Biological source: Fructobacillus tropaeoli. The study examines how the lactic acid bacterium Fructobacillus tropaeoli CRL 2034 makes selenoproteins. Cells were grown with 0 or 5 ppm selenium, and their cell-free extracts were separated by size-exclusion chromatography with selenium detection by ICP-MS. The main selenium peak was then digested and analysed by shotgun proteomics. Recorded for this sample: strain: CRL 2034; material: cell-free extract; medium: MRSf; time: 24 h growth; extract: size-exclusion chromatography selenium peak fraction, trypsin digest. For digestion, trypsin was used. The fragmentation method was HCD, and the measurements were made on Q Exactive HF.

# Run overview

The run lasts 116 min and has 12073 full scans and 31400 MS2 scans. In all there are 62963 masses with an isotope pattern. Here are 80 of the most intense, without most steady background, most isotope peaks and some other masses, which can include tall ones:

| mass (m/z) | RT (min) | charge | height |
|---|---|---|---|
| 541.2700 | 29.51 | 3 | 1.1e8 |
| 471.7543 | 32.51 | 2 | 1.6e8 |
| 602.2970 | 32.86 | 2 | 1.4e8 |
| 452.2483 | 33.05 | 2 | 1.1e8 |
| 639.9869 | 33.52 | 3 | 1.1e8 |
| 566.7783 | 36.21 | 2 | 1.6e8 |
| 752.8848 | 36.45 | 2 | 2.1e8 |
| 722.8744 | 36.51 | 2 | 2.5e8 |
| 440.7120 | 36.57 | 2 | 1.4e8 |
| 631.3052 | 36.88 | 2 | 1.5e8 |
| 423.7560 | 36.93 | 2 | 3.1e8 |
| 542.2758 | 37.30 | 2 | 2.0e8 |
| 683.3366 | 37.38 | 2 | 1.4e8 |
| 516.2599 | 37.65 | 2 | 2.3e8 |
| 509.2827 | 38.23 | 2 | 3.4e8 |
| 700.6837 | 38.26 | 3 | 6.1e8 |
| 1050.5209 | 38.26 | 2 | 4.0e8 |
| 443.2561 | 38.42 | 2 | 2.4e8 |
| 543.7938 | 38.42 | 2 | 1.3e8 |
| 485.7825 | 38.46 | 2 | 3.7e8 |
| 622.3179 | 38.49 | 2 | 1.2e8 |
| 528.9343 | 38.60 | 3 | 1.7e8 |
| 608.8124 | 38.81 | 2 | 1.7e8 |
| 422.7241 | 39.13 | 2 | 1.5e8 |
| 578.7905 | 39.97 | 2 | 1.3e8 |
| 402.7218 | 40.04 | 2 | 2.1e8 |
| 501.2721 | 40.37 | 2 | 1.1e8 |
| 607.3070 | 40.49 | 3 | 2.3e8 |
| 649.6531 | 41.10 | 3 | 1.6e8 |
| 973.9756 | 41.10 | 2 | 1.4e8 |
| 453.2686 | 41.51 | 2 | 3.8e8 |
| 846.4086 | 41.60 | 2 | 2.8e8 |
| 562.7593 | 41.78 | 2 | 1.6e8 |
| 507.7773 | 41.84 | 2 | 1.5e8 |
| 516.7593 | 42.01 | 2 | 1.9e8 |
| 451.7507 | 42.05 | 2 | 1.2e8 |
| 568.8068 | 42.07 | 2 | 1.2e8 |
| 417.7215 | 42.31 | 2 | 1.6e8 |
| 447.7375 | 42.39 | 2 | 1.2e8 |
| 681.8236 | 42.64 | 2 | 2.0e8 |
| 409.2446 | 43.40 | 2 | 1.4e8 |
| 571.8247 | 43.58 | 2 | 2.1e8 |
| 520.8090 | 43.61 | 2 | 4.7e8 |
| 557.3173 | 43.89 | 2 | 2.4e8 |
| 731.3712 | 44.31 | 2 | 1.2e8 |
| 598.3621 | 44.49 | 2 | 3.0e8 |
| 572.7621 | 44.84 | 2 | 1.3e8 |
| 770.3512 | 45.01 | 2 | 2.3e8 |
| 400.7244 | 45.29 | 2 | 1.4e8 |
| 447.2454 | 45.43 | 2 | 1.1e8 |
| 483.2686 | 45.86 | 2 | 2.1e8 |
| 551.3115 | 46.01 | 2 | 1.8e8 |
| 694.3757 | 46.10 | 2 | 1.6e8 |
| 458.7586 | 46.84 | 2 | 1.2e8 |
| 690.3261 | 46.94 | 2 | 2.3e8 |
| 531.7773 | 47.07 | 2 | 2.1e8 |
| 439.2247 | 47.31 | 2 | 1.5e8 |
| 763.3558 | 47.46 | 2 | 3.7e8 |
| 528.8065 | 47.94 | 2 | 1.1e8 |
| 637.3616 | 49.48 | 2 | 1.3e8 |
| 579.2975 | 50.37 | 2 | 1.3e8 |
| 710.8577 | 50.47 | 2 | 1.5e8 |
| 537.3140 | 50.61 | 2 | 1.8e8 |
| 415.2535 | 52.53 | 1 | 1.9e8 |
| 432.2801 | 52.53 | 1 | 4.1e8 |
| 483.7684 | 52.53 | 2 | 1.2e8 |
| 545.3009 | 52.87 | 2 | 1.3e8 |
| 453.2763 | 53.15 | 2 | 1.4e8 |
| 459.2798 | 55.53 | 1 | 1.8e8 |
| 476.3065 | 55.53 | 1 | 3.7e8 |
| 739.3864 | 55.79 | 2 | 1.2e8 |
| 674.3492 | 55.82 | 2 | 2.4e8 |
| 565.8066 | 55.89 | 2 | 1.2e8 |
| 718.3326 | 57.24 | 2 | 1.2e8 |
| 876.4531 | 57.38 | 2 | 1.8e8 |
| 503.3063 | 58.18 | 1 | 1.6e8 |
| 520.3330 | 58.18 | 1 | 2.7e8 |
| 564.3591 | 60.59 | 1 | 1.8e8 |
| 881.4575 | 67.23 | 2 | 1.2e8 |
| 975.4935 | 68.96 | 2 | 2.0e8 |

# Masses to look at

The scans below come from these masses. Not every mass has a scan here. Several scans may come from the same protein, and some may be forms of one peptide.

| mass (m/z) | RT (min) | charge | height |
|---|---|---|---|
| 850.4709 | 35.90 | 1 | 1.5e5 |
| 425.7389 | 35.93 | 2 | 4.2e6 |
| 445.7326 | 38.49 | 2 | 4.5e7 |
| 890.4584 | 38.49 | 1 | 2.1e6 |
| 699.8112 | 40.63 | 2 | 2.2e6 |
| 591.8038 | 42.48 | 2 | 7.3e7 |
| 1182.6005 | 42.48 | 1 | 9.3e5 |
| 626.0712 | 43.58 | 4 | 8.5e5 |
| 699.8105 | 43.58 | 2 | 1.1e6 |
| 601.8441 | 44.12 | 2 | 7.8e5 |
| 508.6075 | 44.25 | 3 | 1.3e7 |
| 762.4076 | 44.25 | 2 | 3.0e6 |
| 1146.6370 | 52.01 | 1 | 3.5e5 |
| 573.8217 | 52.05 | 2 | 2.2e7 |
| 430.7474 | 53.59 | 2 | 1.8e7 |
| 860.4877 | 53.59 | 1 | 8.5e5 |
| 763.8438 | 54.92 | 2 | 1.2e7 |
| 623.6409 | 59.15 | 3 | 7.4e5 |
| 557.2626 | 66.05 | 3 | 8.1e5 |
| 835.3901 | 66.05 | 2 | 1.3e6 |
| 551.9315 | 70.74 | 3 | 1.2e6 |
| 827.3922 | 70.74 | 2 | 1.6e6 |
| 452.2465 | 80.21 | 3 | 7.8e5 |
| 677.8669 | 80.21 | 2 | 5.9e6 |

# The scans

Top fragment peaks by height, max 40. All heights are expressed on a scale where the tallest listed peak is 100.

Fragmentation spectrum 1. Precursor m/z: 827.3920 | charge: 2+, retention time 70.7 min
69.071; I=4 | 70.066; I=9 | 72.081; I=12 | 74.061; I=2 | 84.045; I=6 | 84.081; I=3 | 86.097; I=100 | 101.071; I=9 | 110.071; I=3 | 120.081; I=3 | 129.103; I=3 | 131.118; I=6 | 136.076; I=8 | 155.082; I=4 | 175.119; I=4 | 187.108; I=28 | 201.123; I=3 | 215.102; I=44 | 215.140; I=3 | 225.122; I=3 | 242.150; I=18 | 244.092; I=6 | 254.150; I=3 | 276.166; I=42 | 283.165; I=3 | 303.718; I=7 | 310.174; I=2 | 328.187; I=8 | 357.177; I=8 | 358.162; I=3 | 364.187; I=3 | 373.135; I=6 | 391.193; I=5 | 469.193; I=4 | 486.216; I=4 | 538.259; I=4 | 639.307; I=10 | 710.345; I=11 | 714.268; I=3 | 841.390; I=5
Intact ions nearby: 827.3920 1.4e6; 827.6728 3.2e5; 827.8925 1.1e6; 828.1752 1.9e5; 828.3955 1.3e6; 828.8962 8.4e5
Rank 1: DVIQDELMATFDTR
Est. probability: 99%
Also possible: none found
Ions assigned: y1 = 175.12; y2 = 276.17; y3 = 391.19; y4 = 538.26; y5 = 639.31; y6 = 710.35; y7 = 841.39; b2 = 215.10; b3 = 328.19; b3-H2O = 310.17; a2 = 187.11; internal-IQ = 242.15; internal-QD = 244.09; internal-IQD = 357.18; internal-DEL = 358.16; internal-QDE = 373.14; internal-IQDE = 486.22; immonium V = 72.08; immonium T = 74.06; immonium E-H2O = 84.05; immonium L/I = 86.10; immonium Q = 101.07; immonium F = 120.08

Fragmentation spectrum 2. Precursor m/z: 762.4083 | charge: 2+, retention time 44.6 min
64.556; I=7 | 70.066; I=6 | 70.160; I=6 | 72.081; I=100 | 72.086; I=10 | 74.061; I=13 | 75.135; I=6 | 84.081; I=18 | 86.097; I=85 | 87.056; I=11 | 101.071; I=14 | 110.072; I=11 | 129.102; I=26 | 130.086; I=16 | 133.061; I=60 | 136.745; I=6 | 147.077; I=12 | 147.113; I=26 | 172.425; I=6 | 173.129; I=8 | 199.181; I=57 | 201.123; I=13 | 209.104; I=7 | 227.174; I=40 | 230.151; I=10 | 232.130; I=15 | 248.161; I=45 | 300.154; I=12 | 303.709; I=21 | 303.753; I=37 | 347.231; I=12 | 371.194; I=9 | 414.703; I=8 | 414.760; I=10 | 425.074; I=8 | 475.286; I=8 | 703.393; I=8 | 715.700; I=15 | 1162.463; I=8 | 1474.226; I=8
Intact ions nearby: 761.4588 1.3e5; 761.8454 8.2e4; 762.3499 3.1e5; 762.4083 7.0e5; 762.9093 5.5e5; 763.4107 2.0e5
Rank 1: ILADAHAEVEQVTK
Est. probability: 90%
Also possible: none found
Ions assigned: y1 = 147.11; y2 = 248.16; y3 = 347.23; y4 = 475.29; y6 = 703.39; b2 = 227.17; y1-H2O = 129.10; y1-NH3 = 130.09; y2-H2O = 230.15; a2 = 199.18; internal-VT-CO = 173.13; internal-VT = 201.12; internal-AH = 209.10; internal-LAD = 300.15; internal-LADA = 371.19; immonium V = 72.08; immonium T = 74.06; immonium K-NH3 = 84.08; immonium L/I = 86.10; immonium Q = 101.07; immonium H = 110.07

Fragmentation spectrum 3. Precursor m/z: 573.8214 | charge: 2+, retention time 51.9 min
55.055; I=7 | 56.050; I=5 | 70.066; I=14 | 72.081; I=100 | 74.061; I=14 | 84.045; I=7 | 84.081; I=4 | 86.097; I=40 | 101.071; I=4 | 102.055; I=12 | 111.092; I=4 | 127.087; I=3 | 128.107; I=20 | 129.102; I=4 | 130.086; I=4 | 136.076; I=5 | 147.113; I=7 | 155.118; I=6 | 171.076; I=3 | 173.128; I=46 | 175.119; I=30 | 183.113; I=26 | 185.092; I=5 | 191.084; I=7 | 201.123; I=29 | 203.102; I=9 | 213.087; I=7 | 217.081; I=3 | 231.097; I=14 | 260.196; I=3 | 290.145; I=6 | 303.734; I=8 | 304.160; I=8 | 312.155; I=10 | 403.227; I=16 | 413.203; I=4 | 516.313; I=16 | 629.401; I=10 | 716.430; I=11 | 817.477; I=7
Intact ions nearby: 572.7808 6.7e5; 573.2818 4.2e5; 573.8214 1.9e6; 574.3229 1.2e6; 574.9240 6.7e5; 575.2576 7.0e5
Rank 1: VTETSLLLDR
Est. probability: 99%
Also possible: none found
Ions assigned: y1 = 175.12; y2 = 290.15; y3 = 403.23; y4 = 516.31; y5 = 629.40; y6 = 716.43; y7 = 817.48; b2 = 201.12; b2-H2O = 183.11; b3-H2O = 312.16; b4-H2O = 413.20; a2 = 173.13; internal-TE-CO = 203.10; internal-TE-H2O = 213.09; internal-TE = 231.10; immonium V = 72.08; immonium T = 74.06; immonium E-H2O = 84.05; immonium L/I = 86.10; immonium E = 102.06

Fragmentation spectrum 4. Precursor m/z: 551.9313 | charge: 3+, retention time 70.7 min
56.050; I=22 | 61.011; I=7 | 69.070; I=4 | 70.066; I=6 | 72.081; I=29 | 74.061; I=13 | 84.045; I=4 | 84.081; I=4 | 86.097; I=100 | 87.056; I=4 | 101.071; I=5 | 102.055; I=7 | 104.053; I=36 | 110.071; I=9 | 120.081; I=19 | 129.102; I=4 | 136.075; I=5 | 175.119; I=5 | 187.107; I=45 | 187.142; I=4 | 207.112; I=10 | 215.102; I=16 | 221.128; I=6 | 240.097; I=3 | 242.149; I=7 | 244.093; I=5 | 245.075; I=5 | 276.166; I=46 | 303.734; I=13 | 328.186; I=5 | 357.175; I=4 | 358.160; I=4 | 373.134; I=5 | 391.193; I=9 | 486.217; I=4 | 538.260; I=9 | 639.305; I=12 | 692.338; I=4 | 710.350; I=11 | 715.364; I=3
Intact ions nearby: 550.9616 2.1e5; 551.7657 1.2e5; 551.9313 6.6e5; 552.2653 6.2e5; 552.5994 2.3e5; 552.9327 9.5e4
Same neutral mass as scan 1, at another charge and at about the same time. Shared peaks include that scan's b2, b3, y1, y2, y3, y4, y5 and y6.
Rank 1: DVIQDELMATFDTR
Est. probability: 99%
Also possible: none found
Ions assigned: y1 = 175.12; y2 = 276.17; y3 = 391.19; y4 = 538.26; y5 = 639.31; y6 = 710.35; b2 = 215.10; b3 = 328.19; y6-H2O = 692.34; a2 = 187.11; internal-IQ = 242.15; internal-QD = 244.09; internal-DE = 245.08; internal-IQD = 357.18; internal-DEL = 358.16; internal-QDE = 373.13; internal-IQDE = 486.22; immonium V = 72.08; immonium T = 74.06; immonium E-H2O = 84.05; immonium L/I = 86.10; immonium Q = 101.07; immonium E = 102.06; immonium M = 104.05; immonium F = 120.08

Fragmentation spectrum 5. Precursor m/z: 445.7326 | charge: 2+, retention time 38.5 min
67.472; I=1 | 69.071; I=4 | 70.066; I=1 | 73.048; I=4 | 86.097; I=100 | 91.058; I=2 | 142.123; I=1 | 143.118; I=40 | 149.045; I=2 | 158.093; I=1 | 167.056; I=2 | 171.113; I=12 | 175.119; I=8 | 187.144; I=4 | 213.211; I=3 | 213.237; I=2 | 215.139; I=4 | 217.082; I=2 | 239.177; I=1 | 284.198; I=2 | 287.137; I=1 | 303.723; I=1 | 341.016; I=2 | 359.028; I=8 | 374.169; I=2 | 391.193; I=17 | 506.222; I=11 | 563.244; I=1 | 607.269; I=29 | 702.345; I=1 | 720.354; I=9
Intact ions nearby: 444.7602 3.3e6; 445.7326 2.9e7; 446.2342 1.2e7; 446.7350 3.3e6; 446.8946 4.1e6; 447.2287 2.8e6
Rank 1: GLITDSER
Est. probability: 99%
Also possible: none found
Ions assigned: y1 = 175.12; y3 = 391.19; y4 = 506.22; y5 = 607.27; y6 = 720.35; b2 = 171.11; b3 = 284.20; y1-NH3 = 158.09; y2-NH3 = 287.14; y3-NH3 = 374.17; y6-H2O = 702.35; a2 = 143.12; internal-IT-CO = 187.14; internal-IT = 215.14; internal-TD = 217.08; immonium L/I = 86.10

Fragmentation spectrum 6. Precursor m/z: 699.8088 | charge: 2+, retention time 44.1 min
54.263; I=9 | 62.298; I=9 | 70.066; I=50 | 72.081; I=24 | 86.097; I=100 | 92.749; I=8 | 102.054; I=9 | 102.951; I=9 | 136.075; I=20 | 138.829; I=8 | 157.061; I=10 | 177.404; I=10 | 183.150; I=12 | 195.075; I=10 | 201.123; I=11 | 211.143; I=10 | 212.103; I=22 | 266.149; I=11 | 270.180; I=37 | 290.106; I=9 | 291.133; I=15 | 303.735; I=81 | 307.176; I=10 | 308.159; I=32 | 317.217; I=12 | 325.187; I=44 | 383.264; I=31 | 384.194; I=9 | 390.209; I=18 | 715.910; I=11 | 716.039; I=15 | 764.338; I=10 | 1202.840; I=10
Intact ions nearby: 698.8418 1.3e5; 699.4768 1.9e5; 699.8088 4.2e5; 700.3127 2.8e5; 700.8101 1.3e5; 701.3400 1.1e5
Rank 1: NPIYM(ox)MQDSGAR
Est. probability: 85%
Also possible: another sequence or form, probability 15%
Ions assigned: y4 = 390.21; y7 = 764.34; b2 = 212.10; b3 = 325.19; b2-NH3 = 195.08; b3-H2O = 307.18; b3-NH3 = 308.16; internal-PI-CO = 183.15; internal-PI = 211.14; immonium P = 70.07; immonium L/I = 86.10; immonium Y = 136.08

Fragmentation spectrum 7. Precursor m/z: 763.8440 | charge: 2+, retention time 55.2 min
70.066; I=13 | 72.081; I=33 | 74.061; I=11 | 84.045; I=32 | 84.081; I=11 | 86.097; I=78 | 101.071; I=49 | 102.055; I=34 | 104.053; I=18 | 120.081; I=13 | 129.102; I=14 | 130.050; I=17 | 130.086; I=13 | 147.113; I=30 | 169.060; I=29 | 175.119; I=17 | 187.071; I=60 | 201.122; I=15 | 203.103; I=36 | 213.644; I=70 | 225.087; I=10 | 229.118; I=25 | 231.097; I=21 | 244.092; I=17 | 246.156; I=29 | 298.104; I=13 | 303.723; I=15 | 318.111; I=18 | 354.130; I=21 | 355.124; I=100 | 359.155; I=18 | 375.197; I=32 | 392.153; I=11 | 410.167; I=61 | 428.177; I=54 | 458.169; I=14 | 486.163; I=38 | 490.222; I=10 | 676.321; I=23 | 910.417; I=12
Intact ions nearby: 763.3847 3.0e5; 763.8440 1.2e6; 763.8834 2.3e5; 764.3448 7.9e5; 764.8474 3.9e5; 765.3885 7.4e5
Rank 1: EGEGMIFSSVDEAR
Est. probability: 99%
Also possible: none found
Ions assigned: y1 = 175.12; y2 = 246.16; y3 = 375.20; y4 = 490.22; y6 = 676.32; y8 = 910.42; b2 = 187.07; b2-H2O = 169.06; b3-H2O = 298.10; b4-H2O = 355.12; b5-H2O = 486.16; a1 = 102.06; internal-GEG = 244.09; internal-EGM = 318.11; immonium V = 72.08; immonium E-H2O = 84.05; immonium L/I = 86.10; immonium M = 104.05; immonium F = 120.08

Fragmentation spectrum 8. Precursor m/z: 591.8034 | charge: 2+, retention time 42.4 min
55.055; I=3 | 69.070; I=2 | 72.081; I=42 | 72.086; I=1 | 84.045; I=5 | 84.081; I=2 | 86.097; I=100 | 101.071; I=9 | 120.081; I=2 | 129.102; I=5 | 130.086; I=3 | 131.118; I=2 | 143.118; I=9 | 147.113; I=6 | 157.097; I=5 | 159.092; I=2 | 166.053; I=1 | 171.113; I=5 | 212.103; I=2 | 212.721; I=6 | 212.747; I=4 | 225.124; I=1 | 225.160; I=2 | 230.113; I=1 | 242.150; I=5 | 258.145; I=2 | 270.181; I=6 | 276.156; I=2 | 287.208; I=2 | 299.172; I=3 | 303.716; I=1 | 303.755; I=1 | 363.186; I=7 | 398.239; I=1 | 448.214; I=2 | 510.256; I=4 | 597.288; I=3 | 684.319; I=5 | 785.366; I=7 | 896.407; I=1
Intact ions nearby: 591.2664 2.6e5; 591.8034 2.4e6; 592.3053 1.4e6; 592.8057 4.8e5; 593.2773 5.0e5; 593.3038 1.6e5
Rank 1: VGIQTSSFSEK
Est. probability: 99%
Also possible: none found
Ions assigned: y1 = 147.11; y2 = 276.16; y3 = 363.19; y4 = 510.26; y5 = 597.29; y6 = 684.32; y7 = 785.37; b2 = 157.10; b3 = 270.18; b4 = 398.24; y1-NH3 = 130.09; y2-H2O = 258.15; y8-NH3 = 896.41; y8-H2O^2 = 448.21; a2 = 129.10; internal-GI-CO = 143.12; internal-GI = 171.11; internal-QT-H2O = 212.10; internal-QT = 230.11; internal-IQ = 242.15; internal-GIQ = 299.17; immonium V = 72.08; immonium E-H2O = 84.05; immonium K-NH3 = 84.08; immonium L/I = 86.10; immonium Q = 101.07; immonium F = 120.08

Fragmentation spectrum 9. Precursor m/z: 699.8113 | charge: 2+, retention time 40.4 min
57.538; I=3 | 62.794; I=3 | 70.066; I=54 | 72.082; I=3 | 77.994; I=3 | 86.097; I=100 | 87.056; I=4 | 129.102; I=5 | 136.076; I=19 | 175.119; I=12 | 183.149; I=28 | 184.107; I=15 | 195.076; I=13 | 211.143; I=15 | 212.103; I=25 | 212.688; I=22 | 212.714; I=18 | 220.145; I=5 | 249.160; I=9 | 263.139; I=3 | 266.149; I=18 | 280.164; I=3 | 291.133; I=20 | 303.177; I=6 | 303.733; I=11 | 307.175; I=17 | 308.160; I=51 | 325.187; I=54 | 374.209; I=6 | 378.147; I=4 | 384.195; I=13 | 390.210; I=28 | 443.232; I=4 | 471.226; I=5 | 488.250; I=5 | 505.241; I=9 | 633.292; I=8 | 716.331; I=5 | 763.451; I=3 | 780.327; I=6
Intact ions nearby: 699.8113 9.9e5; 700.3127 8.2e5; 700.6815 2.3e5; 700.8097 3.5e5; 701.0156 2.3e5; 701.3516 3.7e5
Same precursor as scan 6, but 4 min earlier. A modification may sit on another residue here, which would move the fragments between the two sites. Shared peaks include scan 6's b2, b3 and y4.
Rank 1: NPIYMM(ox)QDSGAR
Est. probability: 98%
Also possible: none found
Ions assigned: y1 = 175.12; y3 = 303.18; y4 = 390.21; y5 = 505.24; y6 = 633.29; y7 = 780.33; b2 = 212.10; b3 = 325.19; b4 = 488.25; y7-CH4SO = 716.33; b2-NH3 = 195.08; b3-H2O = 307.18; b3-NH3 = 308.16; b4-NH3 = 471.23; a1 = 87.06; a2 = 184.11; internal-PI-CO = 183.15; internal-PI = 211.14; internal-PIY = 374.21; immonium P = 70.07; immonium L/I = 86.10; immonium Y = 136.08

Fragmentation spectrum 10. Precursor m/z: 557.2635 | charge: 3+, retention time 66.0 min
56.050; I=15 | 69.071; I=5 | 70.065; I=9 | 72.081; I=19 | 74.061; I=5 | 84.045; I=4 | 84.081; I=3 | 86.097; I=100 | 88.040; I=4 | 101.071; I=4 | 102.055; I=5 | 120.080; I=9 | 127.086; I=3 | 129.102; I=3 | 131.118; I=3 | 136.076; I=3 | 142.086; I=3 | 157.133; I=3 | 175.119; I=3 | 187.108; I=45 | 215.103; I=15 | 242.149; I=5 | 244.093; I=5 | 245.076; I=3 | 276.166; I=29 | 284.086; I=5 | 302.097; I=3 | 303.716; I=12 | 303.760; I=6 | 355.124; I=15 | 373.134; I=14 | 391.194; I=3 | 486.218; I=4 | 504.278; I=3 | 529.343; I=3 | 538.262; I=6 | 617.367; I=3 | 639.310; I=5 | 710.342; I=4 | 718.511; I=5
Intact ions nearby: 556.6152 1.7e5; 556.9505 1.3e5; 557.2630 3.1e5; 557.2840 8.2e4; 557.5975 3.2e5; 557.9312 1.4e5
Relative to scan 4, the neutral mass is about 16.00 Da heavier. Shared peaks include scan 4's b2, y1, y2, y3, y4, y5 and y6.
Rank 1: DVIQDELM(ox)ATFDTR
Est. probability: 99%
Also possible: none found
Ions assigned: y1 = 175.12; y2 = 276.17; y3 = 391.19; y4 = 538.26; y5 = 639.31; y6 = 710.34; b2 = 215.10; a1 = 88.04; a2 = 187.11; internal-IQ = 242.15; internal-QD = 244.09; internal-DE = 245.08; internal-QDE-H2O = 355.12; internal-QDE = 373.13; internal-IQDE = 486.22; immonium V = 72.08; immonium T = 74.06; immonium E-H2O = 84.05; immonium L/I = 86.10; immonium Q = 101.07; immonium E = 102.06; immonium F = 120.08

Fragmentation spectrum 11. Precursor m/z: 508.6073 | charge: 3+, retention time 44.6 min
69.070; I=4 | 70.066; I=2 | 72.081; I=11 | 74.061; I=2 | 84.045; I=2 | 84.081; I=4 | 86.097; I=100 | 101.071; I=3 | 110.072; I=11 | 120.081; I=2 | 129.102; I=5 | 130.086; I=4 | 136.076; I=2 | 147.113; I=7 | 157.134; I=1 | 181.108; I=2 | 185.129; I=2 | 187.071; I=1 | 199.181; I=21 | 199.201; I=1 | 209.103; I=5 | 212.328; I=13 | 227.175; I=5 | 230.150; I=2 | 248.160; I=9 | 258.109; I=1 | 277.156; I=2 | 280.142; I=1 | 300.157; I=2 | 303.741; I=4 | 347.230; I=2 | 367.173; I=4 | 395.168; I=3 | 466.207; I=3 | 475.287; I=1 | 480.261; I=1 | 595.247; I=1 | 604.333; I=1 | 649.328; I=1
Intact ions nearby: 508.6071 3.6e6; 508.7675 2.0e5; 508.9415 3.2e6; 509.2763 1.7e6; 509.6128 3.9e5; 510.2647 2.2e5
Same neutral mass as scan 2, in a different charge state and at about the same time. Shared peaks include that scan's b2, y1, y2, y3 and y4.
Rank 1: ILADAHAEVEQVTK
Est. probability: 90%
Also possible: none found
Ions assigned: y1 = 147.11; y1^2 = 74.06; y2 = 248.16; y3 = 347.23; y4 = 475.29; y5 = 604.33; y12^2 = 649.33; b2 = 227.18; y1-H2O = 129.10; y1-NH3 = 130.09; y2-H2O = 230.15; a2 = 199.18; internal-LA-CO = 157.13; internal-AH-CO = 181.11; internal-LA = 185.13; internal-AD = 187.07; internal-AH = 209.10; internal-EQ = 258.11; internal-AHA = 280.14; internal-LAD = 300.16; internal-ADAH = 395.17; immonium V = 72.08; immonium E-H2O = 84.05; immonium K-NH3 = 84.08; immonium L/I = 86.10; immonium Q = 101.07; immonium H = 110.07

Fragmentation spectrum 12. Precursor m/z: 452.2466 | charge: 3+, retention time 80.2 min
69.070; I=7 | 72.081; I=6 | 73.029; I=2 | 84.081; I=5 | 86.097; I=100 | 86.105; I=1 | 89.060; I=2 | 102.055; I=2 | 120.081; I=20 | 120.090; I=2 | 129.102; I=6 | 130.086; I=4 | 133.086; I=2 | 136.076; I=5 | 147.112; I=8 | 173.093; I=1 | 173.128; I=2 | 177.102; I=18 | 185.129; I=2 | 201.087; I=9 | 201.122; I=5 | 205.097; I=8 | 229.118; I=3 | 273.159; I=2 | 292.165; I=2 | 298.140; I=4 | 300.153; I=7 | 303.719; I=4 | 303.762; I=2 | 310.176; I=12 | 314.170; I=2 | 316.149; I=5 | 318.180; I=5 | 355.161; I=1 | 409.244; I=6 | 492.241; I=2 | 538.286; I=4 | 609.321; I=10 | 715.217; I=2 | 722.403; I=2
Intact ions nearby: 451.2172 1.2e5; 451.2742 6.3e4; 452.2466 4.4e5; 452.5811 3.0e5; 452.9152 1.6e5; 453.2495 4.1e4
Rank 1: GFLSDIIAEVYK
Est. probability: 99%
Also possible: none found
Ions assigned: y1 = 147.11; y2 = 310.18; y3 = 409.24; y4 = 538.29; y5 = 609.32; y6 = 722.40; b2 = 205.10; b3 = 318.18; y1-H2O = 129.10; y1-NH3 = 130.09; y2-H2O = 292.17; a2 = 177.10; internal-AE-CO = 173.09; internal-LS-CO = 173.13; internal-IA = 185.13; internal-AE = 201.09; internal-LS = 201.12; internal-DI = 229.12; internal-LSD-H2O = 298.14; internal-AEV = 300.15; internal-IAE = 314.17; internal-LSD = 316.15; immonium V = 72.08; immonium K-NH3 = 84.08; immonium L/I = 86.10; immonium E = 102.06; immonium F = 120.08; immonium Y = 136.08

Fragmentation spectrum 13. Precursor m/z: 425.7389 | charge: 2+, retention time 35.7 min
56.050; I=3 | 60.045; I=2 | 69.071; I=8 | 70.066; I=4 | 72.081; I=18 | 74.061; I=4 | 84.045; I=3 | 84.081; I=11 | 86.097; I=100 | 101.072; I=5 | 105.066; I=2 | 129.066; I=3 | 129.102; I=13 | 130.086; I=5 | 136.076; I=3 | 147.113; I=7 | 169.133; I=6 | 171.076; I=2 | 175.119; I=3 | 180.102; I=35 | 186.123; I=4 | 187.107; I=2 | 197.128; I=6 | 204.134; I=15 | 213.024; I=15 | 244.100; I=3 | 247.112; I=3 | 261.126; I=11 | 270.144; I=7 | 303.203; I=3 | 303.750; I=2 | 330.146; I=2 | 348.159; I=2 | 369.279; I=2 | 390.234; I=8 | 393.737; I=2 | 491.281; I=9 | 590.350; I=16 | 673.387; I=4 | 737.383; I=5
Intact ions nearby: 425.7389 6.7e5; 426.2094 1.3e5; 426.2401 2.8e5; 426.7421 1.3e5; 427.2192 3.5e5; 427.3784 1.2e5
Rank 1: IM(ox)VTSVGK
Est. probability: 99%
Also possible: none found
Ions assigned: y1 = 147.11; y2 = 204.13; y3 = 303.20; y4 = 390.23; y5 = 491.28; y6 = 590.35; y7 = 737.38; b2 = 261.13; y1-H2O = 129.10; y1-NH3 = 130.09; y2-H2O = 186.12; y2-NH3 = 187.11; y7-CH4SO = 673.39; b2-CH4SO = 197.13; precursor-CH4SO^2 = 393.74; internal-M(ox)V = 247.11; internal-M(ox)VT-H2O = 330.15; internal-M(ox)VT = 348.16; immonium S = 60.05; immonium V = 72.08; immonium T = 74.06; immonium K-NH3 = 84.08; immonium L/I = 86.10

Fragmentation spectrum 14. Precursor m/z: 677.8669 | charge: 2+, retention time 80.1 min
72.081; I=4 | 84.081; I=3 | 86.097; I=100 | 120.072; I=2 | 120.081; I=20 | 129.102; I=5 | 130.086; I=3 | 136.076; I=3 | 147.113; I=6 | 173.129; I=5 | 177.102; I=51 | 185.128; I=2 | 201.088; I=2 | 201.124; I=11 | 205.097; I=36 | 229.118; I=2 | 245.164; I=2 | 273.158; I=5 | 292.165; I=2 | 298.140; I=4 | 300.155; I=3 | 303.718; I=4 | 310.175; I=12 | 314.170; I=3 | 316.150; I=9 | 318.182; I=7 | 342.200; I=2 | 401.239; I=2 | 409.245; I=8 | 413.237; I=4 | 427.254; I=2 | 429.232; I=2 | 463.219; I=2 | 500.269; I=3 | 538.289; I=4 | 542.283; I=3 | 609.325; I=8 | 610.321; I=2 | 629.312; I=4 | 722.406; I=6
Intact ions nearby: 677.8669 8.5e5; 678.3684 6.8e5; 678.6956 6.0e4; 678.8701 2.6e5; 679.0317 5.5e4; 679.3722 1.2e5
Same neutral mass as scan 12, in a different charge state and at about the same time. Shared peaks include that scan's b2, b3, y1, y2, y3, y4, y5 and y6.
Rank 1: GFLSDIIAEVYK
Est. probability: 99%
Also possible: none found
Ions assigned: y1 = 147.11; y2 = 310.18; y3 = 409.25; y4 = 538.29; y5 = 609.33; y6 = 722.41; b2 = 205.10; b3 = 318.18; y1-H2O = 129.10; y1-NH3 = 130.09; y2-H2O = 292.17; a2 = 177.10; internal-LS-CO = 173.13; internal-IA = 185.13; internal-AE = 201.09; internal-LS = 201.12; internal-DI = 229.12; internal-LSD-H2O = 298.14; internal-AEV = 300.16; internal-IAE = 314.17; internal-LSD = 316.15; internal-DII = 342.20; internal-DIIA = 413.24; internal-IIAE = 427.25; internal-LSDI = 429.23; internal-FLSD = 463.22; immonium V = 72.08; immonium K-NH3 = 84.08; immonium L/I = 86.10; immonium F = 120.08; immonium Y = 136.08

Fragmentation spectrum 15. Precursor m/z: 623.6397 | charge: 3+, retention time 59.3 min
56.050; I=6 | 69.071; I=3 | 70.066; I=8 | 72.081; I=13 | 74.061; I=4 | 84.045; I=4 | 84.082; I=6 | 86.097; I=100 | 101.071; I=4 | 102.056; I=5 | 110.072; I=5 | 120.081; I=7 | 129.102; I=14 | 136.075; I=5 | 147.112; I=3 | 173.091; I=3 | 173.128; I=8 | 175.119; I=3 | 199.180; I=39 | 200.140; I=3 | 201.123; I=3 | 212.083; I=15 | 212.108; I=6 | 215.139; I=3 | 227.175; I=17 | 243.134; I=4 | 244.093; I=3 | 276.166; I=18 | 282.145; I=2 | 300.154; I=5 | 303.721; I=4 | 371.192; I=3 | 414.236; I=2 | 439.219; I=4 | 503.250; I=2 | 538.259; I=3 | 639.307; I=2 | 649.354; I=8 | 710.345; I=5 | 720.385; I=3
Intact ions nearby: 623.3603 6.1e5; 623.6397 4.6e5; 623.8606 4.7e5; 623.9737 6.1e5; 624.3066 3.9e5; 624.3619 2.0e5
Relative to scan 10, the neutral mass is about 199.13 Da heavier. The peaks in common include that scan's y1, y2, y4, y5 and y6. Moved by the same mass: scan 10's b2 to 414.24 (b4 here).
Rank 1: AKDVIQDELM(ox)ATFDTR
Est. probability: 90%
Also possible: none found
Ions assigned: y1 = 175.12; y2 = 276.17; y4 = 538.26; y5 = 639.31; y6 = 710.35; b2 = 200.14; b4 = 414.24; internal-AT = 173.09; internal-EL-CO = 215.14; internal-EL = 243.13; internal-QD = 244.09; immonium V = 72.08; immonium T = 74.06; immonium E-H2O = 84.05; immonium K-NH3 = 84.08; immonium L/I = 86.10; immonium Q = 101.07; immonium E = 102.06; immonium F = 120.08

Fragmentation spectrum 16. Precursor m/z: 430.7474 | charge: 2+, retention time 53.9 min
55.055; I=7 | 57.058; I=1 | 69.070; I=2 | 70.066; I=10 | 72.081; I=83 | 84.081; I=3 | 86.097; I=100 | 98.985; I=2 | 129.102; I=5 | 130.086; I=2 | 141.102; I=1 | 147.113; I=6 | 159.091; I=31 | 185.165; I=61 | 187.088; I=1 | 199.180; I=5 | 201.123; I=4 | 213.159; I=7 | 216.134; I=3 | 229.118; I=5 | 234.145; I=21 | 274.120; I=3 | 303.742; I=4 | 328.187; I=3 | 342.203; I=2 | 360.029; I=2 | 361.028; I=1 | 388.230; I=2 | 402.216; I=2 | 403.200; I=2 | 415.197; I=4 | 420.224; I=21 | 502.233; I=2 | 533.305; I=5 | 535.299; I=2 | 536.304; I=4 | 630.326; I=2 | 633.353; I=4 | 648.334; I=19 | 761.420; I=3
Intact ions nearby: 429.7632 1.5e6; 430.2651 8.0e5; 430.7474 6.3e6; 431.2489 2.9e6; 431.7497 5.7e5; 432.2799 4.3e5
Rank 1: VIDIWSK
Est. probability: 99%
Also possible: none found
Ions assigned: y1 = 147.11; y2 = 234.15; y3 = 420.22; y4 = 533.31; y5 = 648.33; y6 = 761.42; b2 = 213.16; b3 = 328.19; y1-H2O = 129.10; y1-NH3 = 130.09; y2-H2O = 216.13; y3-H2O = 402.22; y3-NH3 = 403.20; y5-H2O = 630.33; a2 = 185.17; internal-ID-CO = 201.12; internal-ID = 229.12; internal-WS = 274.12; internal-IDI = 342.20; internal-DIW = 415.20; internal-DIWS = 502.23; immonium V = 72.08; immonium K-NH3 = 84.08; immonium L/I = 86.10; immonium W = 159.09

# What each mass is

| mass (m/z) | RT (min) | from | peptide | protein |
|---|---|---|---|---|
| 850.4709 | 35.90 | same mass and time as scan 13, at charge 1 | IM(ox)VTSVGK | rpoC |
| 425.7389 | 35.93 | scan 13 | IM(ox)VTSVGK | rpoC |
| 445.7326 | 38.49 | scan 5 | GLITDSER | rpoC |
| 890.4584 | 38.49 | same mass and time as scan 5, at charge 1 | GLITDSER | rpoC |
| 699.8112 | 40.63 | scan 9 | NPIYMM(ox)QDSGAR | rpoC |
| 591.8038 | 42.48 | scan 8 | VGIQTSSFSEK | rpoC |
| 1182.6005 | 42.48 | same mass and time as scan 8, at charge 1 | VGIQTSSFSEK | rpoC |
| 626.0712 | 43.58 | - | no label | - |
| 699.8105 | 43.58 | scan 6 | NPIYM(ox)MQDSGAR | rpoC |
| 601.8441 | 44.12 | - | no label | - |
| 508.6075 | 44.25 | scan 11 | ILADAHAEVEQVTK | rpoC |
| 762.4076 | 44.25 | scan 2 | ILADAHAEVEQVTK | rpoC |
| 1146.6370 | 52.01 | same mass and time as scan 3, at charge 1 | VTETSLLLDR | rpoC |
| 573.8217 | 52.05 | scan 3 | VTETSLLLDR | rpoC |
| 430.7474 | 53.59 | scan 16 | VIDIWSK | rpoC |
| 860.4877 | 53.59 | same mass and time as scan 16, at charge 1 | VIDIWSK | rpoC |
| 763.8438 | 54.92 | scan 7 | EGEGMIFSSVDEAR | rpoC |
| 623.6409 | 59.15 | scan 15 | AKDVIQDELM(ox)ATFDTR | rpoC |
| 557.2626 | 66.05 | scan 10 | DVIQDELM(ox)ATFDTR | rpoC |
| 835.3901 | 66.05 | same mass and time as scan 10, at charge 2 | DVIQDELM(ox)ATFDTR | rpoC |
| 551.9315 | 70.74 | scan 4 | DVIQDELMATFDTR | rpoC |
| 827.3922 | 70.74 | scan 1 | DVIQDELMATFDTR | rpoC |
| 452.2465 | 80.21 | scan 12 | GFLSDIIAEVYK | rpoC |
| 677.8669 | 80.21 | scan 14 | GFLSDIIAEVYK | rpoC |

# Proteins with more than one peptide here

- Scans 1, 2, 3, 4, 5, 6, 7, 8, 9, 10, 11, 12, 13, 14, 15 and 16: 11 peptides of DNA-directed RNA polymerase subunit beta' (rpoC, A0A3F3H2A3). These scans cover residues 511-524, 538-548, 559-566, 619-630, 634-643, 673-686, 691-698 and 702-736 of its 1217 residues.